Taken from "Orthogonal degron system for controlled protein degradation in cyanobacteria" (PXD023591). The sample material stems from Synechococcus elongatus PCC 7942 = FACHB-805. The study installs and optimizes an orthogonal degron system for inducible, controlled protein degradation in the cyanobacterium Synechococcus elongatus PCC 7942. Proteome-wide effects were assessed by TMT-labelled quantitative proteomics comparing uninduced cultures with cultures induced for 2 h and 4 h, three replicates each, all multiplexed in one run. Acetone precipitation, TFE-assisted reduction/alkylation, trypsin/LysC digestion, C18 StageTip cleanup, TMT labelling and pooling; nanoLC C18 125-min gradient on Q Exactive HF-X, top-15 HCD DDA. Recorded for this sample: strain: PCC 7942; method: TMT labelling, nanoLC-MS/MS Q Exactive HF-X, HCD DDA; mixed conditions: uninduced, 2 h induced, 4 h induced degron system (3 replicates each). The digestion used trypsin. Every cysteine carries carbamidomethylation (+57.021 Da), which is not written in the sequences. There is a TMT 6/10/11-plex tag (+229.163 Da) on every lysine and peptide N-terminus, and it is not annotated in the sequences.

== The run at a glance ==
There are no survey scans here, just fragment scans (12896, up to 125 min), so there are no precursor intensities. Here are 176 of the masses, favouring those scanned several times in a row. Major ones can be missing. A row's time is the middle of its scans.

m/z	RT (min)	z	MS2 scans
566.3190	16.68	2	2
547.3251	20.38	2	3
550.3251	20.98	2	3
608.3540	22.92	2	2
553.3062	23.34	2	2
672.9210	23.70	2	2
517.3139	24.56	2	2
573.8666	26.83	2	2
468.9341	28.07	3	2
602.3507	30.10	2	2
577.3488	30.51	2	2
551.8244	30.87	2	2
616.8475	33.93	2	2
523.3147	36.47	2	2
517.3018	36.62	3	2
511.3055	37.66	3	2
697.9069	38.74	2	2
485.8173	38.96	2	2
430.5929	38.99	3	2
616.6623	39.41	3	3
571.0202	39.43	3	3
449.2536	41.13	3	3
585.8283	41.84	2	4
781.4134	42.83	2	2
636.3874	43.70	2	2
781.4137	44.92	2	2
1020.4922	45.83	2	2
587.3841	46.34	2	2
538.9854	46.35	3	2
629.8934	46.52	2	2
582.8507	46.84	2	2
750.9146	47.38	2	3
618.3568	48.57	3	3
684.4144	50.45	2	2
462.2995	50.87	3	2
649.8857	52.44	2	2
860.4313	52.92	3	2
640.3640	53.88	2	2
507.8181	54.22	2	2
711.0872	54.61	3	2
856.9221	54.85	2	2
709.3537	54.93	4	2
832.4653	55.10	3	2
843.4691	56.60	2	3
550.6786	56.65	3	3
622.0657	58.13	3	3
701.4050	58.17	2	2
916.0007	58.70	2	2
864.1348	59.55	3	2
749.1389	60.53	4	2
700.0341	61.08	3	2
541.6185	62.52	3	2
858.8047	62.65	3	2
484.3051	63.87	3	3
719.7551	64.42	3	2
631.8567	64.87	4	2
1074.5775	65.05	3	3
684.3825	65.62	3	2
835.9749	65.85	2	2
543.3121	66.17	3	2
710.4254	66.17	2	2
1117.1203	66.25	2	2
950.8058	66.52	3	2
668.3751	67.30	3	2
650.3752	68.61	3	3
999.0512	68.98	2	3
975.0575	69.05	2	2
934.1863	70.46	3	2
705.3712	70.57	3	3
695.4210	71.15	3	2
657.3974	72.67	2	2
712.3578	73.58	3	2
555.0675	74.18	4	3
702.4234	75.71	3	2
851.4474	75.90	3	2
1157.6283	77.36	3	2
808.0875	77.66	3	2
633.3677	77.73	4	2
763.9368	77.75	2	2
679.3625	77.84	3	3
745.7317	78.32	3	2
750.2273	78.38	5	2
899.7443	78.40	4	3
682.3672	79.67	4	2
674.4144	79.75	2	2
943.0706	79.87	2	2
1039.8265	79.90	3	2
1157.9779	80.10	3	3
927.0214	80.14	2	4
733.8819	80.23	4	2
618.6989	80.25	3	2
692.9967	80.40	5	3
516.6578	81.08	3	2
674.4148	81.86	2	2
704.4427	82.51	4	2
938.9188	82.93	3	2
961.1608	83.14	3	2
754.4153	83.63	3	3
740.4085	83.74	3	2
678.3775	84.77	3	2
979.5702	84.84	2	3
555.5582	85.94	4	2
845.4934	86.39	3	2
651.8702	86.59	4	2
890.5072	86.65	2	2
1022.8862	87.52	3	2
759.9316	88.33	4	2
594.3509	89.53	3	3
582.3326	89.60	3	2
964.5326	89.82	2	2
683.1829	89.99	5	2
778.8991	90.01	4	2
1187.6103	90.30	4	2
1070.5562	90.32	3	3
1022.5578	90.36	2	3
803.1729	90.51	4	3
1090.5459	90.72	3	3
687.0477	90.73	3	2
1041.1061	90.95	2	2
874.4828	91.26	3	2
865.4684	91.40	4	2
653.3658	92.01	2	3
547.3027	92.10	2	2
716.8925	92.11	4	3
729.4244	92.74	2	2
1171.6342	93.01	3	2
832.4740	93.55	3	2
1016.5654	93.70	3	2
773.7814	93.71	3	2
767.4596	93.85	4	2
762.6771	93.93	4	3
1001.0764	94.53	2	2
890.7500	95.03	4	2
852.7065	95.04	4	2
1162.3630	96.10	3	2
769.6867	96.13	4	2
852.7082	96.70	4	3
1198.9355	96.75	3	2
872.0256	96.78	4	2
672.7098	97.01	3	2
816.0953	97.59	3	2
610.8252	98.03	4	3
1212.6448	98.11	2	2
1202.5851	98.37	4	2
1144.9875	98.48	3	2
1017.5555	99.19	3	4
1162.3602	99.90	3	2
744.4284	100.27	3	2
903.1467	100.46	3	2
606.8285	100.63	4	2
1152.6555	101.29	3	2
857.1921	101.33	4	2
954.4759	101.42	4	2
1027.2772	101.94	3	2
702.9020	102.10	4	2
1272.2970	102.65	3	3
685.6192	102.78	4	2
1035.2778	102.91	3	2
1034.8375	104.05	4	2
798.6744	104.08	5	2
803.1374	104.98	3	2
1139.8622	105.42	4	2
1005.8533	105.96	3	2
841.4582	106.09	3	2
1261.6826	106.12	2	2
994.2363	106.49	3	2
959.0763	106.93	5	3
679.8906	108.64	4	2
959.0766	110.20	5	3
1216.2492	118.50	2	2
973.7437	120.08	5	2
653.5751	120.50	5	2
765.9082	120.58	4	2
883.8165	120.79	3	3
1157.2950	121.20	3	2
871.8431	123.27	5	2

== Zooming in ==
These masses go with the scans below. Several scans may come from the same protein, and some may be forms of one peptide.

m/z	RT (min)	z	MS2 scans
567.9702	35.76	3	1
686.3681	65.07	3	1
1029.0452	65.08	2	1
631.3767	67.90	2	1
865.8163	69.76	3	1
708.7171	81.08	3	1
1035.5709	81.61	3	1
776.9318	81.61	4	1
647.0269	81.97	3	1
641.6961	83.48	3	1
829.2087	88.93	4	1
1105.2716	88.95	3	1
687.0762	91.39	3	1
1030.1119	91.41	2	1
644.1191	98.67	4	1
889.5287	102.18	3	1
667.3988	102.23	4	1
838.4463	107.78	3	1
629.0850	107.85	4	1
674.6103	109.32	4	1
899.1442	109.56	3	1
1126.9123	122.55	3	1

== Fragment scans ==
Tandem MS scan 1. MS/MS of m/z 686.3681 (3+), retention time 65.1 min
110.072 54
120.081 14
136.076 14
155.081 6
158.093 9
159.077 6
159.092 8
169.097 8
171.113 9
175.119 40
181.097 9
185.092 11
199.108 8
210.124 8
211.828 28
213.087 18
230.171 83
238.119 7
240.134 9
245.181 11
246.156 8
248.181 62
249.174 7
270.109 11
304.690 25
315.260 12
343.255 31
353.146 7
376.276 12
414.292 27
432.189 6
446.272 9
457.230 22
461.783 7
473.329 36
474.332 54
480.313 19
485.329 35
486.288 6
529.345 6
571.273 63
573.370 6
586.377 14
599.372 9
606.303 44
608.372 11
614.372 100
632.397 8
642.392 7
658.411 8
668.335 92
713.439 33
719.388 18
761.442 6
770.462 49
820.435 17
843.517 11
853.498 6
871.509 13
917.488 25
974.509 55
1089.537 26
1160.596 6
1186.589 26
Proposed peptide: IAAEVGTPDGPTICSLAR
Chance of being right: 0.99
Fragment annotation:
110.072 54 unknown
120.081 14 unknown
136.076 14 unknown
155.081 6 internal GP
158.093 9 y1-17
159.077 6 internal GT
159.092 8 unknown
169.097 8 unknown
171.113 9 internal TP-28
175.119 40 y1
181.097 9 internal TP-18
185.092 11 internal PD-28
199.108 8 internal TP
210.124 8 unknown
211.828 28 unknown
213.087 18 internal PD
230.171 83 tag ion
238.119 7 unknown
240.134 9 unknown
245.181 11 unknown
246.156 8 y2
248.181 62 unknown
249.174 7 unknown
270.109 11 internal PDG
304.690 25 unknown
315.260 12 a1
343.255 31 b1
353.146 7 unknown
376.276 12 unknown
414.292 27 b2
432.189 6 internal CSLA
446.272 9 y4
457.230 22 unknown
461.783 7 unknown
473.329 36 unknown
474.332 54 unknown
480.313 19 unknown
485.329 35 b3
486.288 6 unknown
529.345 6 unknown
571.273 63 unknown
573.370 6 unknown
586.377 14 a4
599.372 9 unknown
606.303 44 y5
608.372 11 unknown
614.372 100 b4
632.397 8 unknown
642.392 7 unknown
658.411 8 unknown
668.335 92 unknown
713.439 33 b5
719.388 18 y6
761.442 6 unknown
770.462 49 b6
820.435 17 y7
843.517 11 a7
853.498 6 b7-18
871.509 13 b7
917.488 25 y8
974.509 55 y9
1089.537 26 y10
1160.596 6 unknown
1186.589 26 y11

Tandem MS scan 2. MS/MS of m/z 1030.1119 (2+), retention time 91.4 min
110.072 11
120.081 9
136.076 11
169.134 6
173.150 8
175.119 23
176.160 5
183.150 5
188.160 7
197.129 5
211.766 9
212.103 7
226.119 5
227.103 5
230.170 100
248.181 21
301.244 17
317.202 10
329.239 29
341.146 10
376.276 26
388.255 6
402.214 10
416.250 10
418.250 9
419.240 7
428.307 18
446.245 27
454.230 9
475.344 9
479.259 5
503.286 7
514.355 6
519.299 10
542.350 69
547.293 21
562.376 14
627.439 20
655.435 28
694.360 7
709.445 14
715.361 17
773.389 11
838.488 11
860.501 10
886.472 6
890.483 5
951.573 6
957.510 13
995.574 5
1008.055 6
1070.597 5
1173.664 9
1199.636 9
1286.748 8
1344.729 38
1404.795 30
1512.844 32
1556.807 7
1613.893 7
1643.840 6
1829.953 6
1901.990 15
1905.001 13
Proposed peptide: VVNIPNELIEFSVK
Chance of being right: 0.99
Fragment annotation:
110.072 11 unknown
120.081 9 imm. F
136.076 11 unknown
169.134 6 unknown
173.150 8 unknown
175.119 23 unknown
176.160 5 unknown
183.150 5 unknown
188.160 7 unknown
197.129 5 unknown
211.766 9 unknown
212.103 7 unknown
226.119 5 unknown
227.103 5 unknown
230.170 100 tag ion
248.181 21 unknown
301.244 17 a1
317.202 10 unknown
329.239 29 b1
341.146 10 internal PNE
376.276 26 y1
388.255 6 unknown
402.214 10 unknown
416.250 10 unknown
418.250 9 unknown
419.240 7 unknown
428.307 18 b2
446.245 27 unknown
454.230 9 internal IPNE
475.344 9 y2
479.259 5 unknown
503.286 7 internal LIEF
514.355 6 a3
519.299 10 unknown
542.350 69 b3
547.293 21 unknown
562.376 14 y3
627.439 20 a4
655.435 28 b4
694.360 7 unknown
709.445 14 y4
715.361 17 unknown
773.389 11 unknown
838.488 11 y5
860.501 10 unknown
886.472 6 unknown
890.483 5 unknown
951.573 6 y6
957.510 13 unknown
995.574 5 b7
1008.055 6 unknown
1070.597 5 unknown
1173.664 9 unknown
1199.636 9 unknown
1286.748 8 unknown
1344.729 38 unknown
1404.795 30 y10
1512.844 32 unknown
1556.807 7 unknown
1613.893 7 unknown
1643.840 6 unknown
1829.953 6 unknown
1901.990 15 unknown
1905.001 13 unknown
Looks chimeric with: SETPELAIEISLQPFR/2 at m/z 1030.07, with y1 175.119, y3 419.240, b2 446.245, b3 547.293, b5 773.389, y7 860.501, b6 886.472, b7 957.510, b8 1070.597, y10 1173.664, b9 1199.636, y11 1286.748, b12 1512.844, y14 1613.893

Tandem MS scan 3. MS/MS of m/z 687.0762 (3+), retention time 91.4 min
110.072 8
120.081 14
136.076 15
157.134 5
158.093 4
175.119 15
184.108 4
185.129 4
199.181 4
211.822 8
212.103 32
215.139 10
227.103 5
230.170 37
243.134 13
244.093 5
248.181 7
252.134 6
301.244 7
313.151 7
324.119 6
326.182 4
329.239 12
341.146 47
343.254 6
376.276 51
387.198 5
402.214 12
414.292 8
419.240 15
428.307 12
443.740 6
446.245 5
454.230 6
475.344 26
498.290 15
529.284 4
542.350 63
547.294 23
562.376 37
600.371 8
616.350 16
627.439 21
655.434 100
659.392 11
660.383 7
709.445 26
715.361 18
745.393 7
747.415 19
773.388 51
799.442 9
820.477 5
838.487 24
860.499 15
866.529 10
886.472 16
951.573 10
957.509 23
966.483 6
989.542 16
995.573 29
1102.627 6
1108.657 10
The same neutral mass as scan 2, at another charge and at about the same time. Shared peaks include scan 2's b4, b7, y1, y2, y3, y4, y5 and y6.
Proposed peptide: VVNIPNELIEFSVK
Chance of being right: 0.99
Fragment annotation:
110.072 8 unknown
120.081 14 imm. F
136.076 15 unknown
157.134 5 unknown
158.093 4 unknown
175.119 15 unknown
184.108 4 internal PN-28
185.129 4 unknown
199.181 4 unknown
211.822 8 unknown
212.103 32 internal PN
215.139 10 internal EL-28
227.103 5 unknown
230.170 37 tag ion
243.134 13 internal EL
244.093 5 internal NE
248.181 7 unknown
252.134 6 unknown
301.244 7 a1
313.151 7 unknown
324.119 6 unknown
326.182 4 unknown
329.239 12 b1
341.146 47 internal PNE
343.254 6 unknown
376.276 51 y1
387.198 5 unknown
402.214 12 unknown
414.292 8 unknown
419.240 15 unknown
428.307 12 b2
443.740 6 unknown
446.245 5 unknown
454.230 6 internal IPNE
475.344 26 y2
498.290 15 unknown
529.284 4 unknown
542.350 63 b3
547.294 23 unknown
562.376 37 y3
600.371 8 unknown
616.350 16 unknown
627.439 21 a4
655.434 100 b4
659.392 11 unknown
660.383 7 unknown
709.445 26 y4
715.361 18 unknown
745.393 7 unknown
747.415 19 unknown
773.388 51 unknown
799.442 9 unknown
820.477 5 y5-18
838.487 24 y5
860.499 15 unknown
866.529 10 b6
886.472 16 unknown
951.573 10 y6
957.509 23 unknown
966.483 6 unknown
989.542 16 unknown
995.573 29 b7
1102.627 6 unknown
1108.657 10 b8
Looks chimeric with: SETPELAIEISLQPFR/3 at m/z 687.05, with y1 175.119, y3 419.240, b2 446.245, b3 547.294, y5 660.383, y6 747.415, b5 773.388, y7 860.499, b6 886.472, b7 957.509, y8 989.542, y9 1102.627

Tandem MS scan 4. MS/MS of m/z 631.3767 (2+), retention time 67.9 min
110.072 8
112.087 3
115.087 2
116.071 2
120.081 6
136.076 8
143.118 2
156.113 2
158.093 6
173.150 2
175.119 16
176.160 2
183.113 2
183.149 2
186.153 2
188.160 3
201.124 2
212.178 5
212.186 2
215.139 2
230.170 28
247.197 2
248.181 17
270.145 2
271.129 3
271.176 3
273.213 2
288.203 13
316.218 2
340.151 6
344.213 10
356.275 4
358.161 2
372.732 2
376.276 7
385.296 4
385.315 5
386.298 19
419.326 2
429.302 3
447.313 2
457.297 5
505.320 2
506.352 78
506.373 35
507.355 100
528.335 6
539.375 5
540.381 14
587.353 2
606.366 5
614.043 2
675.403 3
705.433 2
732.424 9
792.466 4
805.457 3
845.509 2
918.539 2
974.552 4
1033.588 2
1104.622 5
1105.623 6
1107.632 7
Proposed peptide: NIAFGLELR
Chance of being right: 0.99
Fragment annotation:
110.072 8 unknown
112.087 3 imm. R-17
115.087 2 unknown
116.071 2 unknown
120.081 6 imm. F
136.076 8 unknown
143.118 2 unknown
156.113 2 unknown
158.093 6 y1-17
173.150 2 unknown
175.119 16 y1
176.160 2 unknown
183.113 2 unknown
183.149 2 unknown
186.153 2 unknown
188.160 3 unknown
201.124 2 unknown
212.178 5 unknown
212.186 2 unknown
215.139 2 unknown
230.170 28 tag ion
247.197 2 unknown
248.181 17 unknown
270.145 2 unknown
271.129 3 unknown
271.176 3 y2-17
273.213 2 unknown
288.203 13 y2
316.218 2 a1
340.151 6 unknown
344.213 10 b1
356.275 4 unknown
358.161 2 unknown
372.732 2 unknown
376.276 7 unknown
385.296 4 unknown
385.315 5 unknown
386.298 19 unknown
419.326 2 unknown
429.302 3 a2
447.313 2 unknown
457.297 5 b2
505.320 2 unknown
506.352 78 unknown
506.373 35 unknown
507.355 100 unknown
528.335 6 b3
539.375 5 unknown
540.381 14 unknown
587.353 2 y5
606.366 5 unknown
614.043 2 unknown
675.403 3 b4
705.433 2 unknown
732.424 9 b5
792.466 4 unknown
805.457 3 y7
845.509 2 b6
918.539 2 y8
974.552 4 b7
1033.588 2 unknown
1104.622 5 unknown
1105.623 6 unknown
1107.632 7 unknown

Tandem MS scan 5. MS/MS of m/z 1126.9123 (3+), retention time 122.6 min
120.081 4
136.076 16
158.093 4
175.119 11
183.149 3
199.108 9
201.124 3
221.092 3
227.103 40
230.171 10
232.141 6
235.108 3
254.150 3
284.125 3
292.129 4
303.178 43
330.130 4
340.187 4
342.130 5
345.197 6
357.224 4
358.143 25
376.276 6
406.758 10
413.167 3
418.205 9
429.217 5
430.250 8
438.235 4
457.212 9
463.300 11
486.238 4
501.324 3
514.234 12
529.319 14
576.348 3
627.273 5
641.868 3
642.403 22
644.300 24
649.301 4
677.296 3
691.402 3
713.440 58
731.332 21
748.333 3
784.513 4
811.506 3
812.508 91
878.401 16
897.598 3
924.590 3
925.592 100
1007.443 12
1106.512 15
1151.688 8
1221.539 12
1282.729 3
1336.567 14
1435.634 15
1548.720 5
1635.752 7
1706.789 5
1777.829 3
Proposed peptide: AEVLAVIPEMVGYAASLVDDVEFSPEDAGR
Chance of being right: 0.99
Fragment annotation:
120.081 4 imm. F
136.076 16 imm. Y
158.093 4 y1-17
175.119 11 y1
183.149 3 unknown
199.108 9 internal PE-28
201.124 3 internal SL
221.092 3 internal GY
227.103 40 internal PE
230.171 10 tag ion
232.141 6 y2
235.108 3 internal YA
254.150 3 unknown
284.125 3 unknown
292.129 4 internal GYA
303.178 43 y3
330.130 4 internal VDD
340.187 4 internal IPE
342.130 5 internal PED
345.197 6 unknown
357.224 4 unknown
358.143 25 internal PEM
376.276 6 unknown
406.758 10 unknown
413.167 3 internal PEDA
418.205 9 y4
429.217 5 unknown
430.250 8 b2
438.235 4 unknown
457.212 9 internal PEMV
463.300 11 unknown
486.238 4 unknown
501.324 3 a3
514.234 12 internal PEMVG
529.319 14 b3
576.348 3 unknown
627.273 5 y6-17
641.868 3 unknown
642.403 22 b4
644.300 24 y6
649.301 4 unknown
677.296 3 internal PEMVGY
691.402 3 unknown
713.440 58 b5
731.332 21 y7
748.333 3 unknown
784.513 4 a6
811.506 3 unknown
812.508 91 b6
878.401 16 y8
897.598 3 a7
924.590 3 unknown
925.592 100 b7
1007.443 12 y9
1106.512 15 y10
1151.688 8 b9
1221.539 12 y11
1282.729 3 b10
1336.567 14 y12
1435.634 15 y13
1548.720 5 y14
1635.752 7 y15
1706.789 5 y16
1777.829 3 y17

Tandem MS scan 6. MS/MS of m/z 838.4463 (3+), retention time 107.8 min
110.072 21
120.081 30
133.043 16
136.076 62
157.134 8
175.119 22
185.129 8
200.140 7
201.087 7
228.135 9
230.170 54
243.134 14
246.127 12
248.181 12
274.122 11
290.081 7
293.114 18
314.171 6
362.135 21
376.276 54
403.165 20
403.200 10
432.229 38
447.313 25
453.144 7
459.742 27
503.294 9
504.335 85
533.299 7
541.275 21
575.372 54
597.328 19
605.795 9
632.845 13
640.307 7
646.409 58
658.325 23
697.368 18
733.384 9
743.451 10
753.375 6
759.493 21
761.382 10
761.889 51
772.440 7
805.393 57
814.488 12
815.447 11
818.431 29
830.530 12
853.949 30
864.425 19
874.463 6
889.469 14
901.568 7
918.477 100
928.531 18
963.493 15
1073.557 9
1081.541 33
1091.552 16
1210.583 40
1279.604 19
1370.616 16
Proposed peptide: SDPEFLYECLEAAIAAGAK
Chance of being right: 0.90
Fragment annotation:
110.072 21 unknown
120.081 30 imm. F
133.043 16 imm. C(cam)
136.076 62 imm. Y
157.134 8 internal AI-28
175.119 22 unknown
185.129 8 internal AI
200.140 7 unknown
201.087 7 internal EA
228.135 9 unknown
230.170 54 tag ion
243.134 14 internal LE
246.127 12 internal CL-28
248.181 12 unknown
274.122 11 internal CL
290.081 7 internal EC
293.114 18 internal YE
314.171 6 internal LEA
362.135 21 unknown
376.276 54 y1
403.165 20 internal ECL
403.200 10 unknown
432.229 38 b2
447.313 25 y2
453.144 7 internal YEC
459.742 27 unknown
503.294 9 unknown
504.335 85 y3
533.299 7 unknown
541.275 21 unknown
575.372 54 y4
597.328 19 unknown
605.795 9 unknown
632.845 13 unknown
640.307 7 unknown
646.409 58 y5
658.325 23 b4
697.368 18 unknown
733.384 9 unknown
743.451 10 unknown
753.375 6 unknown
759.493 21 y6
761.382 10 unknown
761.889 51 unknown
772.440 7 unknown
805.393 57 b5
814.488 12 unknown
815.447 11 unknown
818.431 29 unknown
830.530 12 y7
853.949 30 unknown
864.425 19 unknown
874.463 6 unknown
889.469 14 unknown
901.568 7 y8
918.477 100 b6
928.531 18 unknown
963.493 15 unknown
1073.557 9 unknown
1081.541 33 b7
1091.552 16 unknown
1210.583 40 b8
1279.604 19 unknown
1370.616 16 b9

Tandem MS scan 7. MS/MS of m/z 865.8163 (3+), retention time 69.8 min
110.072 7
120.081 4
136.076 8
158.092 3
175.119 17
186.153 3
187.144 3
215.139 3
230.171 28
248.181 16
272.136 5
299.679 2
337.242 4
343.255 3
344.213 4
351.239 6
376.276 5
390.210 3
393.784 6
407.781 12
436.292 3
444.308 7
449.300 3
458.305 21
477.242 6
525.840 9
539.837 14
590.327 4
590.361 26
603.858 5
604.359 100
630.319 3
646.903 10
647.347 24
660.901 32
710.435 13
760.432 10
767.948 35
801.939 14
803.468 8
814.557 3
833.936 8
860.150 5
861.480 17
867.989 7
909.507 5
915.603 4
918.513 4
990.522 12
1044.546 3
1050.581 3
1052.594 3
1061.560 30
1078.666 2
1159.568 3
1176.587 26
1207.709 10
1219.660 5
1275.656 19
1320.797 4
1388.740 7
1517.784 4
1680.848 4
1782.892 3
Proposed peptide: NKLTYEIVDAETIGLSTNR
Chance of being right: 0.99
Fragment annotation:
110.072 7 unknown
120.081 4 unknown
136.076 8 imm. Y
158.092 3 y1-17
175.119 17 y1
186.153 3 unknown
187.144 3 internal LT-28
215.139 3 internal LT
230.171 28 tag ion
248.181 16 unknown
272.136 5 y2-17
299.679 2 unknown
337.242 4 unknown
343.255 3 unknown
344.213 4 b1
351.239 6 b2^2
376.276 5 unknown
390.210 3 y3
393.784 6 unknown
407.781 12 b3^2
436.292 3 unknown
444.308 7 unknown
449.300 3 b4-18^2
458.305 21 b4^2
477.242 6 y4
525.840 9 unknown
539.837 14 b5^2
590.327 4 y5
590.361 26 unknown
603.858 5 unknown
604.359 100 b6^2
630.319 3 y6-17
646.903 10 unknown
647.347 24 y6
660.901 32 b7^2
710.435 13 b8^2
760.432 10 y7
767.948 35 b9^2
801.939 14 unknown
803.468 8 b10^2
814.557 3 b3
833.936 8 unknown
860.150 5 parent-17^3
861.480 17 y8
867.989 7 b11^2
909.507 5 b12-18^2
915.603 4 b4
918.513 4 b12^2
990.522 12 y9
1044.546 3 unknown
1050.581 3 unknown
1052.594 3 unknown
1061.560 30 y10
1078.666 2 b5
1159.568 3 y11-17
1176.587 26 y11
1207.709 10 b6
1219.660 5 unknown
1275.656 19 y12
1320.797 4 b7
1388.740 7 y13
1517.784 4 y14
1680.848 4 y15
1782.892 3 unknown

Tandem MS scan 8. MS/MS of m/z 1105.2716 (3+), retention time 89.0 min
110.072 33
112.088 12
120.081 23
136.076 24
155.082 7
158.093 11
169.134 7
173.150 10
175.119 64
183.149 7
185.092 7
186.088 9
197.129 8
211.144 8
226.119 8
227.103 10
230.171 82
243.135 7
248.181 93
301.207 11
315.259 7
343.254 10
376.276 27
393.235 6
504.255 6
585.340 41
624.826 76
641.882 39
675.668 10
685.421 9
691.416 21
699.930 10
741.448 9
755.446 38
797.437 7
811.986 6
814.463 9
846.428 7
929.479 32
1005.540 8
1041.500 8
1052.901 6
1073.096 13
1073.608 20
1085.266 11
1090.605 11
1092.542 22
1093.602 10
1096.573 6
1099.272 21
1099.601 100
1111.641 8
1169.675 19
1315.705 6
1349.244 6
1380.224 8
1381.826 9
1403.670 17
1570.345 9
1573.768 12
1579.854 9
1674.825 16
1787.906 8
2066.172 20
Proposed peptide: ARVEELLELVQLTGLGDRYPSQLSGGQR
Chance of being right: 0.99
Fragment annotation:
110.072 33 unknown
112.088 12 imm. R-17
120.081 23 unknown
136.076 24 imm. Y
155.082 7 unknown
158.093 11 y1-17
169.134 7 unknown
173.150 10 unknown
175.119 64 y1
183.149 7 unknown
185.092 7 internal PS
186.088 9 internal GQ
197.129 8 unknown
211.144 8 unknown
226.119 8 unknown
227.103 10 unknown
230.171 82 tag ion
243.135 7 internal EL
248.181 93 unknown
301.207 11 b1
315.259 7 unknown
343.254 10 unknown
376.276 27 unknown
393.235 6 unknown
504.255 6 y5
585.340 41 b8^2
624.826 76 y11^2
641.882 39 b9^2
675.668 10 unknown
685.421 9 b4
691.416 21 b10^2
699.930 10 unknown
741.448 9 unknown
755.446 38 b11^2
797.437 7 b5-17
811.986 6 b12^2
814.463 9 b5
846.428 7 y16^2
929.479 32 y9
1005.540 8 unknown
1041.500 8 unknown
1052.901 6 unknown
1073.096 13 unknown
1073.608 20 unknown
1085.266 11 unknown
1090.605 11 unknown
1092.542 22 y10
1093.602 10 unknown
1096.573 6 unknown
1099.272 21 parent-18^3
1099.601 100 parent-17^3
1111.641 8 b18^2
1169.675 19 b8
1315.705 6 unknown
1349.244 6 b22^2
1380.224 8 unknown
1381.826 9 b10
1403.670 17 y13-17
1570.345 9 b27^2
1573.768 12 y15-17
1579.854 9 unknown
1674.825 16 y16-17
1787.906 8 y17-17
2066.172 20 b17

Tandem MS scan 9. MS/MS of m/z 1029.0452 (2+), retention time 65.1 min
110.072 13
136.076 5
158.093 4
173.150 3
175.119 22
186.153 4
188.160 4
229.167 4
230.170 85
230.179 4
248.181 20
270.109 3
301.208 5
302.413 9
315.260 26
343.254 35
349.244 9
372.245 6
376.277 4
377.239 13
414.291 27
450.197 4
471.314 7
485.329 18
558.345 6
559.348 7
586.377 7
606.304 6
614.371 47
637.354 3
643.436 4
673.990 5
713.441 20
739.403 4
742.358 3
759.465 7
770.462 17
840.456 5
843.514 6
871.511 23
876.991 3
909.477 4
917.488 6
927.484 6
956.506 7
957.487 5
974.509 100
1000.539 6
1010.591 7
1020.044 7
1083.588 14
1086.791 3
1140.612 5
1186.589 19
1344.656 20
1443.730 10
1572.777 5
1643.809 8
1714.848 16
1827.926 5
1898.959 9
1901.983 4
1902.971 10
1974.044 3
The same neutral mass as scan 1, in a different charge state and at about the same time. The peaks in common include scan 1's b5, b6, b7, y1, y5, y8, y9 and y11.
Proposed peptide: IAAEVGTPDGPTICSLAR
Chance of being right: 0.99
Fragment annotation:
110.072 13 unknown
136.076 5 unknown
158.093 4 y1-17
173.150 3 unknown
175.119 22 y1
186.153 4 unknown
188.160 4 unknown
229.167 4 unknown
230.170 85 tag ion
230.179 4 unknown
248.181 20 unknown
270.109 3 internal PDG
301.208 5 unknown
302.413 9 unknown
315.260 26 a1
343.254 35 b1
349.244 9 unknown
372.245 6 unknown
376.277 4 unknown
377.239 13 unknown
414.291 27 b2
450.197 4 unknown
471.314 7 unknown
485.329 18 b3
558.345 6 unknown
559.348 7 unknown
586.377 7 a4
606.304 6 y5
614.371 47 b4
637.354 3 unknown
643.436 4 unknown
673.990 5 unknown
713.441 20 b5
739.403 4 unknown
742.358 3 unknown
759.465 7 unknown
770.462 17 b6
840.456 5 unknown
843.514 6 a7
871.511 23 b7
876.991 3 unknown
909.477 4 unknown
917.488 6 y8
927.484 6 unknown
956.506 7 y9-18
957.487 5 y9-17
974.509 100 y9
1000.539 6 unknown
1010.591 7 unknown
1020.044 7 parent-18^2
1083.588 14 b9
1086.791 3 unknown
1140.612 5 b10
1186.589 19 y11
1344.656 20 y13
1443.730 10 y14
1572.777 5 y15
1643.809 8 y16
1714.848 16 y17
1827.926 5 unknown
1898.959 9 unknown
1901.983 4 unknown
1902.971 10 unknown
1974.044 3 unknown

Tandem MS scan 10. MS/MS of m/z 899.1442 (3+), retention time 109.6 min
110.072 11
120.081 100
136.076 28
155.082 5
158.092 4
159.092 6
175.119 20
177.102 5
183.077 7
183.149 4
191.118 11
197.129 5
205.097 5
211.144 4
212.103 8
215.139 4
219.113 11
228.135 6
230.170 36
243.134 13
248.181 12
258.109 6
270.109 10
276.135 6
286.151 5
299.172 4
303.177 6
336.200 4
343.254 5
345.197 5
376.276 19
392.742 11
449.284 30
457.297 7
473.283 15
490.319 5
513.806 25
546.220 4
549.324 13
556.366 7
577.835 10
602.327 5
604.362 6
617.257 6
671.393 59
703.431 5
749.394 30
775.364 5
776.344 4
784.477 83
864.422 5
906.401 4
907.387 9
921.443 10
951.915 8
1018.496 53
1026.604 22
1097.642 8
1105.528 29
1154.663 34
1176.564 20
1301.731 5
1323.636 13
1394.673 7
Proposed peptide: LNVDIIEAGFAFASPGDFEAVQR
Chance of being right: 0.90
Fragment annotation:
110.072 11 unknown
120.081 100 imm. F
136.076 28 unknown
155.082 5 internal PG
158.092 4 y1-17
159.092 6 unknown
175.119 20 y1
177.102 5 internal GF-28
183.077 7 unknown
183.149 4 unknown
191.118 11 internal FA-28
197.129 5 unknown
205.097 5 internal GF
211.144 4 unknown
212.103 8 unknown
215.139 4 internal IE-28
219.113 11 internal FA
228.135 6 internal VQ
230.170 36 tag ion
243.134 13 internal IE
248.181 12 unknown
258.109 6 internal EAG
270.109 10 internal PGD
276.135 6 internal AGF
286.151 5 y2-17
299.172 4 internal AVQ
303.177 6 y2
336.200 4 unknown
343.254 5 b1
345.197 5 unknown
376.276 19 unknown
392.742 11 unknown
449.284 30 unknown
457.297 7 b2
473.283 15 y4
490.319 5 unknown
513.806 25 unknown
546.220 4 internal PGDFE
549.324 13 unknown
556.366 7 b3
577.835 10 unknown
602.327 5 y5
604.362 6 unknown
617.257 6 internal PGDFEA
671.393 59 b4
703.431 5 unknown
749.394 30 y6
775.364 5 unknown
776.344 4 unknown
784.477 83 b5
864.422 5 y7
906.401 4 unknown
907.387 9 unknown
921.443 10 y8
951.915 8 unknown
1018.496 53 y9
1026.604 22 b7
1097.642 8 b8
1105.528 29 y10
1154.663 34 b9
1176.564 20 y11
1301.731 5 b10
1323.636 13 y12
1394.673 7 y13

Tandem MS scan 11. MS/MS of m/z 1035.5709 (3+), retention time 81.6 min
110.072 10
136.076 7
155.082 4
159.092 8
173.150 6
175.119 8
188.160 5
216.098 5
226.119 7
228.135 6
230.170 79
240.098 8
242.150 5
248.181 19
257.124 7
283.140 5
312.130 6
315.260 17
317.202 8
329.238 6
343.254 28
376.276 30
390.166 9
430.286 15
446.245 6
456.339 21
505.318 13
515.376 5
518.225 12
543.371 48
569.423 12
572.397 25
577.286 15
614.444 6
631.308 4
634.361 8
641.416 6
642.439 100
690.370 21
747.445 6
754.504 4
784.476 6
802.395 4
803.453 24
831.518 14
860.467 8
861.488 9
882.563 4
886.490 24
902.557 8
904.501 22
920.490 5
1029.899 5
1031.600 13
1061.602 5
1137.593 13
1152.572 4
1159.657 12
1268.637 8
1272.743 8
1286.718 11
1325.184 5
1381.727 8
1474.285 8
Proposed peptide: ILIFDTTLRDGEQSPGASLNLEEK
Chance of being right: 0.90
Fragment annotation:
110.072 10 unknown
136.076 7 unknown
155.082 4 unknown
159.092 8 unknown
173.150 6 unknown
175.119 8 unknown
188.160 5 unknown
216.098 5 internal GAS
226.119 7 internal PGA
228.135 6 unknown
230.170 79 tag ion
240.098 8 unknown
242.150 5 unknown
248.181 19 unknown
257.124 7 unknown
283.140 5 unknown
312.130 6 unknown
315.260 17 a1
317.202 8 unknown
329.238 6 unknown
343.254 28 b1
376.276 30 y1
390.166 9 unknown
430.286 15 unknown
446.245 6 unknown
456.339 21 b2
505.318 13 y2
515.376 5 unknown
518.225 12 unknown
543.371 48 unknown
569.423 12 b3
572.397 25 unknown
577.286 15 unknown
614.444 6 unknown
631.308 4 unknown
634.361 8 y3
641.416 6 unknown
642.439 100 unknown
690.370 21 unknown
747.445 6 y4
754.504 4 unknown
784.476 6 unknown
802.395 4 unknown
803.453 24 unknown
831.518 14 b5
860.467 8 unknown
861.488 9 y5
882.563 4 unknown
886.490 24 unknown
902.557 8 unknown
904.501 22 unknown
920.490 5 unknown
1029.899 5 parent-17^3
1031.600 13 unknown
1061.602 5 y7
1137.593 13 y19^2
1152.572 4 unknown
1159.657 12 unknown
1268.637 8 y21^2
1272.743 8 unknown
1286.718 11 y10
1325.184 5 y22^2
1381.727 8 y23^2
1474.285 8 unknown

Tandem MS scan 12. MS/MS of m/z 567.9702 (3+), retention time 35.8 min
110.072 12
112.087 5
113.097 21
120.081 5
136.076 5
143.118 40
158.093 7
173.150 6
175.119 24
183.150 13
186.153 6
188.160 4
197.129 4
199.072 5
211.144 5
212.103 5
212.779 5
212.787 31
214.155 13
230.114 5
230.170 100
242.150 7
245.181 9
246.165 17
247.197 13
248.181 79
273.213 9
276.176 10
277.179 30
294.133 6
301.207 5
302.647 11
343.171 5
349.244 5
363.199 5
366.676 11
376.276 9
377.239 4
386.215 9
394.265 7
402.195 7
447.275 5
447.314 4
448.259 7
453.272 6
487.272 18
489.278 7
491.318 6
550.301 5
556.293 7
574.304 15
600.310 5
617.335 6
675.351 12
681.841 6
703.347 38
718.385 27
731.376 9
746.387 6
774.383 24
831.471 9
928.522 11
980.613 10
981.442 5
Proposed peptide: AADSEAPLTQVNTR
Chance of being right: 0.99
Fragment annotation:
110.072 12 unknown
112.087 5 imm. R-17
113.097 21 unknown
120.081 5 unknown
136.076 5 unknown
143.118 40 unknown
158.093 7 y1-17
173.150 6 unknown
175.119 24 y1
183.150 13 unknown
186.153 6 unknown
188.160 4 unknown
197.129 4 unknown
199.072 5 unknown
211.144 5 unknown
212.103 5 unknown
212.779 5 unknown
212.787 31 unknown
214.155 13 unknown
230.114 5 unknown
230.170 100 tag ion
242.150 7 unknown
245.181 9 unknown
246.165 17 unknown
247.197 13 unknown
248.181 79 unknown
273.213 9 a1
276.176 10 unknown
277.179 30 unknown
294.133 6 unknown
301.207 5 b1
302.647 11 unknown
343.171 5 unknown
349.244 5 unknown
363.199 5 unknown
366.676 11 unknown
376.276 9 unknown
377.239 4 unknown
386.215 9 unknown
394.265 7 unknown
402.195 7 unknown
447.275 5 unknown
447.314 4 unknown
448.259 7 unknown
453.272 6 unknown
487.272 18 b3
489.278 7 y4
491.318 6 unknown
550.301 5 unknown
556.293 7 b4-18
574.304 15 b4
600.310 5 y5-17
617.335 6 y5
675.351 12 a5
681.841 6 unknown
703.347 38 b5
718.385 27 y6
731.376 9 unknown
746.387 6 a6
774.383 24 b6
831.471 9 y7
928.522 11 y8
980.613 10 unknown
981.442 5 unknown

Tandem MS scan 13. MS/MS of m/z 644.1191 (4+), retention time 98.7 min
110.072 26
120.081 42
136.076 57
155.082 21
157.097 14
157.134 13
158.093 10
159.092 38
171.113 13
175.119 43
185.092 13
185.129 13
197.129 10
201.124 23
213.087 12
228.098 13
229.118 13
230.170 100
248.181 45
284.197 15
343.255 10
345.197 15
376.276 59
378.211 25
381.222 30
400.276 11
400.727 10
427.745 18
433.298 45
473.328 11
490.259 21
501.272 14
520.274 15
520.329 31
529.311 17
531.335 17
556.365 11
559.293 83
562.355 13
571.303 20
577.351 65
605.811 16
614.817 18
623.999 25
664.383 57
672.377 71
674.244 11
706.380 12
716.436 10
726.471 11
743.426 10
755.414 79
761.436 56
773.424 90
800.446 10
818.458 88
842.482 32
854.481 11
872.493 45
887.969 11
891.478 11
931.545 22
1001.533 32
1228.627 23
Proposed peptide: DVDLTVETGSLVALLGPSGSGK
Chance of being right: 0.99
Fragment annotation:
110.072 26 unknown
120.081 42 unknown
136.076 57 unknown
155.082 21 internal GP
157.097 14 internal PS-28
157.134 13 internal AL-28
158.093 10 unknown
159.092 38 unknown
171.113 13 internal VA
175.119 43 unknown
185.092 13 internal PS
185.129 13 internal AL
197.129 10 unknown
201.124 23 internal TV
213.087 12 unknown
228.098 13 unknown
229.118 13 internal DL
230.170 100 tag ion
248.181 45 unknown
284.197 15 internal LVA
343.255 10 unknown
345.197 15 b1
376.276 59 y1
378.211 25 unknown
381.222 30 y6^2
400.276 11 unknown
400.727 10 y7-18^2
427.745 18 unknown
433.298 45 y2
473.328 11 unknown
490.259 21 unknown
501.272 14 unknown
520.274 15 unknown
520.329 31 y3
529.311 17 unknown
531.335 17 unknown
556.365 11 unknown
559.293 83 b3
562.355 13 unknown
571.303 20 unknown
577.351 65 y4
605.811 16 unknown
614.817 18 unknown
623.999 25 unknown
664.383 57 y5
672.377 71 b4
674.244 11 unknown
706.380 12 unknown
716.436 10 unknown
726.471 11 unknown
743.426 10 y6-18
755.414 79 b5-18
761.436 56 y6
773.424 90 b5
800.446 10 y7-18
818.458 88 y7
842.482 32 y16-18^2
854.481 11 b6-18
872.493 45 b6
887.969 11 unknown
891.478 11 unknown
931.545 22 y8
1001.533 32 b7
1228.627 23 b10-18

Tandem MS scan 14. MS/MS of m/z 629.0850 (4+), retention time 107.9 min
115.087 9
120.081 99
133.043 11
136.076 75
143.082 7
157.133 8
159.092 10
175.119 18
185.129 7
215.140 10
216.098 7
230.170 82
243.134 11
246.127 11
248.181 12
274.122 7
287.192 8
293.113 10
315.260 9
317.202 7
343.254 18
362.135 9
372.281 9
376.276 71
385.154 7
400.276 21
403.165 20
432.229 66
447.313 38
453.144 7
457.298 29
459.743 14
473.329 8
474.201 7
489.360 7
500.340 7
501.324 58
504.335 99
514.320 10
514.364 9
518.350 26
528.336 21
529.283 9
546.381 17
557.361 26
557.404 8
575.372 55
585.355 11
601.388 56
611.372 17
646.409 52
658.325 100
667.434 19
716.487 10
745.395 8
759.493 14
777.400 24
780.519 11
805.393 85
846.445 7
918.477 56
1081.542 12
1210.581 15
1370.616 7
The same neutral mass as scan 6, in a different charge state and at about the same time. Recurring here: scan 6's b8, b9, y1, y2, y3, y4, y5 and y6.
Proposed peptide: SDPEFLYECLEAAIAAGAK
Chance of being right: 0.99
Fragment annotation:
115.087 9 internal AA-28
120.081 99 imm. F
133.043 11 imm. C(cam)
136.076 75 imm. Y
143.082 7 internal AA
157.133 8 internal AI-28
159.092 10 unknown
175.119 18 unknown
185.129 7 internal AI
215.140 10 internal LE-28
216.098 7 unknown
230.170 82 tag ion
243.134 11 internal LE
246.127 11 internal CL-28
248.181 12 unknown
274.122 7 internal CL
287.192 8 unknown
293.113 10 internal YE
315.260 9 unknown
317.202 7 b1
343.254 18 unknown
362.135 9 unknown
372.281 9 unknown
376.276 71 y1
385.154 7 internal ECL-18
400.276 21 unknown
403.165 20 internal ECL
432.229 66 b2
447.313 38 y2
453.144 7 internal YEC
457.298 29 unknown
459.743 14 unknown
473.329 8 unknown
474.201 7 internal CLEA
489.360 7 unknown
500.340 7 unknown
501.324 58 unknown
504.335 99 y3
514.320 10 unknown
514.364 9 unknown
518.350 26 unknown
528.336 21 unknown
529.283 9 b3
546.381 17 unknown
557.361 26 y4-18
557.404 8 unknown
575.372 55 y4
585.355 11 unknown
601.388 56 unknown
611.372 17 unknown
646.409 52 y5
658.325 100 b4
667.434 19 unknown
716.487 10 unknown
745.395 8 unknown
759.493 14 y6
777.400 24 a5
780.519 11 unknown
805.393 85 b5
846.445 7 y14-17^2
918.477 56 b6
1081.542 12 b7
1210.581 15 b8
1370.616 7 b9

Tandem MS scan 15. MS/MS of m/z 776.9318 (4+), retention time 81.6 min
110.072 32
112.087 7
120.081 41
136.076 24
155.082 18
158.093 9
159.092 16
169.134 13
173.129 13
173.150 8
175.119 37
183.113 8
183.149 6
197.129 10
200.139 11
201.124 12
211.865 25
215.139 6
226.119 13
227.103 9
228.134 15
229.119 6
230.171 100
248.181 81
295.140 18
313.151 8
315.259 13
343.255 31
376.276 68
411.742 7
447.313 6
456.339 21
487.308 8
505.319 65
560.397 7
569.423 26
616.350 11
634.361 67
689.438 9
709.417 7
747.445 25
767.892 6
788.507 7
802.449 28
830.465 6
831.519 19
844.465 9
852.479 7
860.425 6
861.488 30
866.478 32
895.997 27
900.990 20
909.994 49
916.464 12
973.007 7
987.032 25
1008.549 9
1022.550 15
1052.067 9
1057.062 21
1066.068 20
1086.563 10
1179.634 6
The same neutral mass as scan 11, in a different charge state and at about the same time. Recurring here: scan 11's b2, b3, b5, y1, y2, y3, y4 and y5.
Proposed peptide: ILIFDTTLRDGEQSPGASLNLEEK
Chance of being right: 0.99
Fragment annotation:
110.072 32 unknown
112.087 7 imm. R-17
120.081 41 imm. F
136.076 24 unknown
155.082 18 internal PG
158.093 9 unknown
159.092 16 unknown
169.134 13 unknown
173.129 13 internal SL-28
173.150 8 unknown
175.119 37 unknown
183.113 8 internal SL-18
183.149 6 unknown
197.129 10 internal TL-18
200.139 11 internal LN-28
201.124 12 internal SL
211.865 25 unknown
215.139 6 internal TL
226.119 13 internal PGA
227.103 9 unknown
228.134 15 internal LN
229.119 6 unknown
230.171 100 tag ion
248.181 81 unknown
295.140 18 internal QSP-18
313.151 8 internal QSP
315.259 13 a1
343.255 31 b1
376.276 68 y1
411.742 7 unknown
447.313 6 unknown
456.339 21 b2
487.308 8 y2-18
505.319 65 y2
560.397 7 unknown
569.423 26 b3
616.350 11 y3-18
634.361 67 y3
689.438 9 unknown
709.417 7 b10^2
747.445 25 y4
767.892 6 unknown
788.507 7 unknown
802.449 28 b12^2
830.465 6 unknown
831.519 19 b5
844.465 9 y5-17
852.479 7 unknown
860.425 6 unknown
861.488 30 y5
866.478 32 b13^2
895.997 27 unknown
900.990 20 b14-18^2
909.994 49 b14^2
916.464 12 unknown
973.007 7 unknown
987.032 25 b16^2
1008.549 9 unknown
1022.550 15 b17^2
1052.067 9 unknown
1057.062 21 b18-18^2
1066.068 20 b18^2
1086.563 10 unknown
1179.634 6 b20^2

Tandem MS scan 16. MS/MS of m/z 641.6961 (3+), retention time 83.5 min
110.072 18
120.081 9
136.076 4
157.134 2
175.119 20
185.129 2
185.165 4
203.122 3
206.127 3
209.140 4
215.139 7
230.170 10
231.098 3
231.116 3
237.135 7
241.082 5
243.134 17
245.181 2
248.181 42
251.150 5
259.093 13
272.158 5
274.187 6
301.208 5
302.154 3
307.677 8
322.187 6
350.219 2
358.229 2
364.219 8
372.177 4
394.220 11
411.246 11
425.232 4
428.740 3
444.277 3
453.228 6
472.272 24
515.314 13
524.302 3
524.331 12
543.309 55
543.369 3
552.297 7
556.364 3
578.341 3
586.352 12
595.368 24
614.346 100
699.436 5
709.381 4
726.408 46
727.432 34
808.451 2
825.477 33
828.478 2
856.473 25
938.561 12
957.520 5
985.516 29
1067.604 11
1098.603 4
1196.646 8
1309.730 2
Proposed peptide: AGNAALEELVMALHVR
Chance of being right: 0.99
Fragment annotation:
110.072 18 imm. H
120.081 9 unknown
136.076 4 unknown
157.134 2 internal AL-28
175.119 20 y1
185.129 2 internal AL
185.165 4 unknown
203.122 3 internal VM-28
206.127 3 y3^2
209.140 4 internal HV-28
215.139 7 internal LE-28
230.170 10 tag ion
231.098 3 internal EE-28
231.116 3 internal VM
237.135 7 internal HV
241.082 5 internal EE-18
243.134 17 internal LE
245.181 2 unknown
248.181 42 unknown
251.150 5 internal LH
259.093 13 internal EE
272.158 5 unknown
274.187 6 y2
301.208 5 b1
302.154 3 internal VMA
307.677 8 unknown
322.187 6 internal ALH
350.219 2 internal LHV
358.229 2 b2
364.219 8 unknown
372.177 4 internal LEE
394.220 11 y3-17
411.246 11 y3
425.232 4 unknown
428.740 3 unknown
444.277 3 a3
453.228 6 internal MALH
472.272 24 b3
515.314 13 a4
524.302 3 unknown
524.331 12 y4
543.309 55 b4
543.369 3 unknown
552.297 7 unknown
556.364 3 unknown
578.341 3 y5-17
586.352 12 a5
595.368 24 y5
614.346 100 b5
699.436 5 a6
709.381 4 y6-17
726.408 46 y6
727.432 34 b6
808.451 2 y7-17
825.477 33 y7
828.478 2 a7
856.473 25 b7
938.561 12 y8
957.520 5 a8
985.516 29 b8
1067.604 11 y9
1098.603 4 b9
1196.646 8 y10
1309.730 2 y11

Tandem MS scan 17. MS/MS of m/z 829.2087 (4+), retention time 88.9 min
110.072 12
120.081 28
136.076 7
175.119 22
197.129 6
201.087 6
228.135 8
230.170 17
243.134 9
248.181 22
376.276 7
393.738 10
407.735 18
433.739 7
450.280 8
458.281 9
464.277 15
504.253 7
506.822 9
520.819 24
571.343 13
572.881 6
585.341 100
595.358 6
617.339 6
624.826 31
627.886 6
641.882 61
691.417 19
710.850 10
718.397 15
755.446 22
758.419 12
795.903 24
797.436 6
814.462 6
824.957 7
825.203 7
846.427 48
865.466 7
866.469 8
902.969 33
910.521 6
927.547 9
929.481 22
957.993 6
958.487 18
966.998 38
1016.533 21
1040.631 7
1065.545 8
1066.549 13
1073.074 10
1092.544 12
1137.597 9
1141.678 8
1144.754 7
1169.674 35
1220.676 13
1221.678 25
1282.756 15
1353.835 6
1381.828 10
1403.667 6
Same neutral mass as scan 8, in a different charge state and at about the same time. Shared peaks include that scan's b10^2, b11^2, y1, y5, y9, y10, y11^2 and y16^2.
Proposed peptide: ARVEELLELVQLTGLGDRYPSQLSGGQR
Chance of being right: 0.99
Fragment annotation:
110.072 12 unknown
120.081 28 unknown
136.076 7 imm. Y
175.119 22 y1
197.129 6 unknown
201.087 6 unknown
228.135 8 internal VQ
230.170 17 tag ion
243.134 9 internal EL
248.181 22 unknown
376.276 7 unknown
393.738 10 unknown
407.735 18 b5^2
433.739 7 unknown
450.280 8 unknown
458.281 9 unknown
464.277 15 b6^2
504.253 7 y5
506.822 9 unknown
520.819 24 b7^2
571.343 13 unknown
572.881 6 unknown
585.341 100 b8^2
595.358 6 unknown
617.339 6 y6
624.826 31 y11^2
627.886 6 unknown
641.882 61 b9^2
691.417 19 b10^2
710.850 10 y13^2
718.397 15 unknown
755.446 22 b11^2
758.419 12 unknown
795.903 24 y15^2
797.436 6 b5-17
814.462 6 b5
824.957 7 parent-17^4
825.203 7 parent-17^4 iso1
846.427 48 y16^2
865.466 7 unknown
866.469 8 unknown
902.969 33 y17^2
910.521 6 b6-17
927.547 9 b6
929.481 22 y9
957.993 6 y18-18^2
958.487 18 y18-17^2
966.998 38 y18^2
1016.533 21 y19^2
1040.631 7 b7
1065.545 8 unknown
1066.549 13 unknown
1073.074 10 y20^2
1092.544 12 y10
1137.597 9 y21^2
1141.678 8 a8
1144.754 7 unknown
1169.674 35 b8
1220.676 13 unknown
1221.678 25 unknown
1282.756 15 b9
1353.835 6 a10
1381.828 10 b10
1403.667 6 y13-17
Looks chimeric with: DIPYFAEVVPTAENIAVHIR/3 at m/z 828.46, with b2 458.281, b4 718.397, b5 865.466, b7 1065.545, y11 1220.676

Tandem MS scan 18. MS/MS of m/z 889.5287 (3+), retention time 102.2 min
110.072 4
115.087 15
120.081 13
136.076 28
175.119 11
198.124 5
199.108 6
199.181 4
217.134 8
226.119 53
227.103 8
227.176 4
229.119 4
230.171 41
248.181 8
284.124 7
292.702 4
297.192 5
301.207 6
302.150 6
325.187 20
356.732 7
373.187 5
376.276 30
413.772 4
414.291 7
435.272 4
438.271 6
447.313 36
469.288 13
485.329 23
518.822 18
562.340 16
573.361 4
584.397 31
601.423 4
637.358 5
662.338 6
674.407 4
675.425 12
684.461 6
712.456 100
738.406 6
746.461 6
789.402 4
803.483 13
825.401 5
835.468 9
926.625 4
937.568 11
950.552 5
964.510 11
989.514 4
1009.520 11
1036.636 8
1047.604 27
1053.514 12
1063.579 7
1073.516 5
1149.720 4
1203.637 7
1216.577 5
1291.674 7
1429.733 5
Proposed peptide: ALAVQPQVLLLDEPFGALDAK
Chance of being right: 0.99
Fragment annotation:
110.072 4 unknown
115.087 15 unknown
120.081 13 imm. F
136.076 28 unknown
175.119 11 unknown
198.124 5 internal QP-28
199.108 6 internal EP-28
199.181 4 internal LL-28
217.134 8 unknown
226.119 53 internal QP
227.103 8 internal EP
227.176 4 internal LL
229.119 4 internal LD
230.171 41 tag ion
248.181 8 unknown
284.124 7 unknown
292.702 4 unknown
297.192 5 unknown
301.207 6 b1
302.150 6 internal PFG
325.187 20 internal VQP
356.732 7 unknown
373.187 5 internal PFGA
376.276 30 y1
413.772 4 unknown
414.291 7 b2
435.272 4 unknown
438.271 6 internal PQVL
447.313 36 y2
469.288 13 unknown
485.329 23 b3
518.822 18 unknown
562.340 16 y3
573.361 4 unknown
584.397 31 b4
601.423 4 unknown
637.358 5 unknown
662.338 6 unknown
674.407 4 unknown
675.425 12 y4
684.461 6 a5
712.456 100 b5
738.406 6 unknown
746.461 6 y5
789.402 4 unknown
803.483 13 y6
825.401 5 unknown
835.468 9 unknown
926.625 4 unknown
937.568 11 b7
950.552 5 y7
964.510 11 unknown
989.514 4 unknown
1009.520 11 unknown
1036.636 8 b8
1047.604 27 y8
1053.514 12 unknown
1063.579 7 unknown
1073.516 5 unknown
1149.720 4 b9
1203.637 7 unknown
1216.577 5 unknown
1291.674 7 y10
1429.733 5 unknown
Looks chimeric with: M[Oxidation]LFTYGDTPEGM[Oxidation]VESALEFLR/3 at m/z 889.77, with y1 175.119, y3 435.272, b3 637.358, b4 738.406, y7 835.468, y8 964.510, y9 1063.579, b7 1073.516

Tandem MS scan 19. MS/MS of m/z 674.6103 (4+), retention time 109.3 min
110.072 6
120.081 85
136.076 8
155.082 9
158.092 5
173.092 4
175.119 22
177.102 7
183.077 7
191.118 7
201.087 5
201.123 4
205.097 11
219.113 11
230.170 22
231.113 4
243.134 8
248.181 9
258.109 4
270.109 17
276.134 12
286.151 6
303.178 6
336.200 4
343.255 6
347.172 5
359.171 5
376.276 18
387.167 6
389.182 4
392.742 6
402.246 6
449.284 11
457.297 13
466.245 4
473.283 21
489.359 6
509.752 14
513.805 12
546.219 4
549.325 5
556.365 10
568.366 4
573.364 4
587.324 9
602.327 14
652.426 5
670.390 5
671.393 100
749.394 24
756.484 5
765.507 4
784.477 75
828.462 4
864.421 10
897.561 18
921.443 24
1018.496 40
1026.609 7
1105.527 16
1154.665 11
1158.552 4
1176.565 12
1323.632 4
The same neutral mass as scan 10, at another charge and at about the same time. The peaks in common include scan 10's y5, y6, y7, y8, y9, y10, y11 and y12.
Proposed peptide: LNVDIIEAGFAFASPGDFEAVQR
Chance of being right: 0.90
Fragment annotation:
110.072 6 unknown
120.081 85 imm. F
136.076 8 unknown
155.082 9 internal PG
158.092 5 y1-17
173.092 4 internal EA-28
175.119 22 y1
177.102 7 internal GF-28
183.077 7 internal EA-18
191.118 7 internal FA-28
201.087 5 internal EA
201.123 4 unknown
205.097 11 internal GF
219.113 11 internal FA
230.170 22 tag ion
231.113 4 unknown
243.134 8 internal IE
248.181 9 unknown
258.109 4 internal EAG
270.109 17 internal PGD
276.134 12 internal AGF
286.151 6 y2-17
303.178 6 y2
336.200 4 unknown
343.255 6 b1
347.172 5 internal AGFA
359.171 5 unknown
376.276 18 unknown
387.167 6 unknown
389.182 4 unknown
392.742 6 unknown
402.246 6 y3
449.284 11 unknown
457.297 13 b2
466.245 4 unknown
473.283 21 y4
489.359 6 unknown
509.752 14 y9^2
513.805 12 unknown
546.219 4 internal PGDFE
549.325 5 unknown
556.365 10 b3
568.366 4 unknown
573.364 4 unknown
587.324 9 unknown
602.327 14 y5
652.426 5 unknown
670.390 5 unknown
671.393 100 b4
749.394 24 y6
756.484 5 a5
765.507 4 unknown
784.477 75 b5
828.462 4 unknown
864.421 10 y7
897.561 18 b6
921.443 24 y8
1018.496 40 y9
1026.609 7 b7
1105.527 16 y10
1154.665 11 b9
1158.552 4 y11-18
1176.565 12 y11
1323.632 4 y12

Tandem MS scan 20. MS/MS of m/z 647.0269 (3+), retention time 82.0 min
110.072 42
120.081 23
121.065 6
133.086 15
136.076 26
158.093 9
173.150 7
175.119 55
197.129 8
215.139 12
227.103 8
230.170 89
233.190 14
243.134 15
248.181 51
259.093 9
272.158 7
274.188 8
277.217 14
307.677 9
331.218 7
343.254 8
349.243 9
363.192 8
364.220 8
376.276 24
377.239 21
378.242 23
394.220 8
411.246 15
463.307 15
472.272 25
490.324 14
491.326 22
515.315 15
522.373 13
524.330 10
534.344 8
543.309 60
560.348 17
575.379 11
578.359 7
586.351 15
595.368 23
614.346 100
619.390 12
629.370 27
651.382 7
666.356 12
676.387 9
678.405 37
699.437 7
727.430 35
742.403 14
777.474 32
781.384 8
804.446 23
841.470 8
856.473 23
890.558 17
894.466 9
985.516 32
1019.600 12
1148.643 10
Relative to scan 16, this peptide measures about 15.99 Da heavier. Shared peaks include that scan's b6, b7, b8, y1, y2, y3, y4 and y5. Moved by the same mass: scan 16's y6 to 742.403, y7 to 841.470.
Proposed peptide: AGNAALEELVM[Oxidation]ALHVR
Chance of being right: 0.99
Fragment annotation:
110.072 42 imm. H
120.081 23 unknown
121.065 6 unknown
133.086 15 unknown
136.076 26 unknown
158.093 9 y1-17
173.150 7 unknown
175.119 55 y1
197.129 8 unknown
215.139 12 unknown
227.103 8 unknown
230.170 89 tag ion
233.190 14 unknown
243.134 15 unknown
248.181 51 unknown
259.093 9 unknown
272.158 7 unknown
274.188 8 y2
277.217 14 unknown
307.677 9 unknown
331.218 7 unknown
343.254 8 unknown
349.243 9 unknown
363.192 8 y6-17^2
364.220 8 unknown
376.276 24 unknown
377.239 21 unknown
378.242 23 unknown
394.220 8 y3-17
411.246 15 y3
463.307 15 unknown
472.272 25 b3
490.324 14 unknown
491.326 22 unknown
515.315 15 a4
522.373 13 unknown
524.330 10 y4
534.344 8 unknown
543.309 60 b4
560.348 17 unknown
575.379 11 unknown
578.359 7 unknown
586.351 15 a5
595.368 23 y5
614.346 100 b5
619.390 12 unknown
629.370 27 unknown
651.382 7 unknown
666.356 12 unknown
676.387 9 unknown
678.405 37 y6-64
699.437 7 a6
727.430 35 b6
742.403 14 y6
777.474 32 y7-64
781.384 8 unknown
804.446 23 unknown
841.470 8 y7
856.473 23 b7
890.558 17 y8-64
894.466 9 unknown
985.516 32 b8
1019.600 12 y9-64
1148.643 10 y10-64

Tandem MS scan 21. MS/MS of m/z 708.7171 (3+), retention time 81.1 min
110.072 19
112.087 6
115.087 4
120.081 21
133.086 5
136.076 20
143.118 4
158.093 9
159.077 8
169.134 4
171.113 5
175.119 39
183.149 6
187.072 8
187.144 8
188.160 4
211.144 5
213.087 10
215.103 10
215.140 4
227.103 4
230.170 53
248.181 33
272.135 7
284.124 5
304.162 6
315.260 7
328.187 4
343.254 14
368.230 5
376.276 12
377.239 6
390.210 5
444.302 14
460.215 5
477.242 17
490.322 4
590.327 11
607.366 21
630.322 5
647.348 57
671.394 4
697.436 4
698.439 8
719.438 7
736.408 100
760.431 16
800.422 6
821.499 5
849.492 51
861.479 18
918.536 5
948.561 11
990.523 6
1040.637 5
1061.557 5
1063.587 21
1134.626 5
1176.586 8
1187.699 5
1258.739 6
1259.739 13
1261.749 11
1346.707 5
Compared with scan 7, this peptide measures about 471.30 Da lighter. The peaks in common include that scan's y4, y5, y6, y7, y8, y9, y10 and y11. Moved by the same mass: scan 7's b3 to 343.254 (b1 here), b4 to 444.302 (b2 here), b5 to 607.366 (b3 here), b6 to 736.408 (b4 here), b7 to 849.492 (b5 here).
Proposed peptide: LTYEIVDAETIGLSTNR
Chance of being right: 0.99
Fragment annotation:
110.072 19 unknown
112.087 6 imm. R-17
115.087 4 unknown
120.081 21 unknown
133.086 5 unknown
136.076 20 imm. Y
143.118 4 internal IG-28
158.093 9 y1-17
159.077 8 internal DA-28
169.134 4 unknown
171.113 5 internal IG
175.119 39 y1
183.149 6 unknown
187.072 8 internal DA
187.144 8 internal TI-28
188.160 4 unknown
211.144 5 unknown
213.087 10 unknown
215.103 10 internal VD
215.140 4 internal TI
227.103 4 unknown
230.170 53 tag ion
248.181 33 unknown
272.135 7 y2-17
284.124 5 unknown
304.162 6 unknown
315.260 7 a1
328.187 4 internal IVD
343.254 14 b1
368.230 5 unknown
376.276 12 unknown
377.239 6 unknown
390.210 5 y3
444.302 14 b2
460.215 5 y4-17
477.242 17 y4
490.322 4 unknown
590.327 11 y5
607.366 21 b3
630.322 5 y6-17
647.348 57 y6
671.394 4 unknown
697.436 4 unknown
698.439 8 unknown
719.438 7 unknown
736.408 100 b4
760.431 16 y7
800.422 6 unknown
821.499 5 a5
849.492 51 b5
861.479 18 y8
918.536 5 unknown
948.561 11 b6
990.523 6 y9
1040.637 5 unknown
1061.557 5 y10
1063.587 21 b7
1134.626 5 b8
1176.586 8 y11
1187.699 5 unknown
1258.739 6 unknown
1259.739 13 unknown
1261.749 11 unknown
1346.707 5 b10-18

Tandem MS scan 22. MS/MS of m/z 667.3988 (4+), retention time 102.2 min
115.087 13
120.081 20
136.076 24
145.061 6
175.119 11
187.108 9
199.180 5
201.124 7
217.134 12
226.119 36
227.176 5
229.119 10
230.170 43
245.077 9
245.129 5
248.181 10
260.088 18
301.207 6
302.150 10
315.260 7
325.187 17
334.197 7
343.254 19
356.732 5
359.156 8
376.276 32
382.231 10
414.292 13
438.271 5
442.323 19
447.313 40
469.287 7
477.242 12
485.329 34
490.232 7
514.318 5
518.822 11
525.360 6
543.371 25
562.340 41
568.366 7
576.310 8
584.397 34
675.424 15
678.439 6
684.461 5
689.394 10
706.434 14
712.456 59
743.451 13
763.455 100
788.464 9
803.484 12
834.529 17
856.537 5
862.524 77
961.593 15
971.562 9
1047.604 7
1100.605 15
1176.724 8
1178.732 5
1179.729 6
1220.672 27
Same neutral mass as scan 18, in a different charge state and at about the same time. The peaks in common include scan 18's b4, b5, y1, y2, y3, y4, y6 and y8.
Proposed peptide: ALAVQPQVLLLDEPFGALDAK
Chance of being right: 0.99
Fragment annotation:
115.087 13 unknown
120.081 20 imm. F
136.076 24 unknown
145.061 6 unknown
175.119 11 unknown
187.108 9 unknown
199.180 5 unknown
201.124 7 unknown
217.134 12 unknown
226.119 36 unknown
227.176 5 unknown
229.119 10 unknown
230.170 43 tag ion
245.077 9 unknown
245.129 5 unknown
248.181 10 unknown
260.088 18 unknown
301.207 6 b1
302.150 10 internal PFG
315.260 7 unknown
325.187 17 internal VQP
334.197 7 unknown
343.254 19 unknown
356.732 5 unknown
359.156 8 unknown
376.276 32 y1
382.231 10 unknown
414.292 13 b2
438.271 5 internal PQVL
442.323 19 unknown
447.313 40 y2
469.287 7 unknown
477.242 12 unknown
485.329 34 b3
490.232 7 unknown
514.318 5 unknown
518.822 11 unknown
525.360 6 unknown
543.371 25 unknown
562.340 41 y3
568.366 7 unknown
576.310 8 unknown
584.397 34 b4
675.424 15 y4
678.439 6 unknown
684.461 5 a5
689.394 10 unknown
706.434 14 unknown
712.456 59 b5
743.451 13 unknown
763.455 100 unknown
788.464 9 unknown
803.484 12 y6
834.529 17 unknown
856.537 5 unknown
862.524 77 unknown
961.593 15 unknown
971.562 9 unknown
1047.604 7 y8
1100.605 15 unknown
1176.724 8 unknown
1178.732 5 unknown
1179.729 6 unknown
1220.672 27 unknown

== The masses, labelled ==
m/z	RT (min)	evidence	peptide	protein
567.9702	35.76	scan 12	AADSEAPLTQVNTR	leuA
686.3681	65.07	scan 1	IAAEVGTPDGPTICSLAR	leuA
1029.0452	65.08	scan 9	IAAEVGTPDGPTICSLAR	leuA
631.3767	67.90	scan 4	NIAFGLELR	cysA
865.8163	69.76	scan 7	NKLTYEIVDAETIGLSTNR	leuA
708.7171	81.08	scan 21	LTYEIVDAETIGLSTNR	leuA
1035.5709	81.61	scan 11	ILIFDTTLRDGEQSPGASLNLEEK	leuA
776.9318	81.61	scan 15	ILIFDTTLRDGEQSPGASLNLEEK	leuA
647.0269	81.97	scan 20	AGNAALEELVM[Oxidation]ALHVR	leuA
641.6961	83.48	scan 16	AGNAALEELVMALHVR	leuA
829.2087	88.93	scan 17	ARVEELLELVQLTGLGDRYPSQLSGGQR	cysA
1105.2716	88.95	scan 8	ARVEELLELVQLTGLGDRYPSQLSGGQR	cysA
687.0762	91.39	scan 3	VVNIPNELIEFSVK	leuA
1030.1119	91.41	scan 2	VVNIPNELIEFSVK	leuA
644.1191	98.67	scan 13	DVDLTVETGSLVALLGPSGSGK	cysA
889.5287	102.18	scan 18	ALAVQPQVLLLDEPFGALDAK	cysA
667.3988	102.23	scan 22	ALAVQPQVLLLDEPFGALDAK	cysA
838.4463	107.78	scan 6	SDPEFLYECLEAAIAAGAK	leuA
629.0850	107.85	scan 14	SDPEFLYECLEAAIAAGAK	leuA
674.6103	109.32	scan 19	LNVDIIEAGFAFASPGDFEAVQR	leuA
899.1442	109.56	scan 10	LNVDIIEAGFAFASPGDFEAVQR	leuA
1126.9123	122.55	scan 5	AEVLAVIPEMVGYAASLVDDVEFSPEDAGR	leuA

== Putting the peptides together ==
- Scans 1, 2, 3, 5, 6, 7, 9, 10, 11, 12, 14, 15, 16, 19, 20 and 21: 10 peptides of 2-isopropylmalate synthase (leuA, Q31NC9). These scans cover residues 10-33, 43-83, 124-172, 244-259, 270-283, 326-344 and 458-471 of its 540 residues.
- Scans 4, 8, 13, 17, 18 and 22: 4 peptides of Sulfate/thiosulfate import ATP-binding protein CysA (cysA, P14788). These scans cover residues 26-47, 100-108, 117-144 and 152-172 of its 344 residues.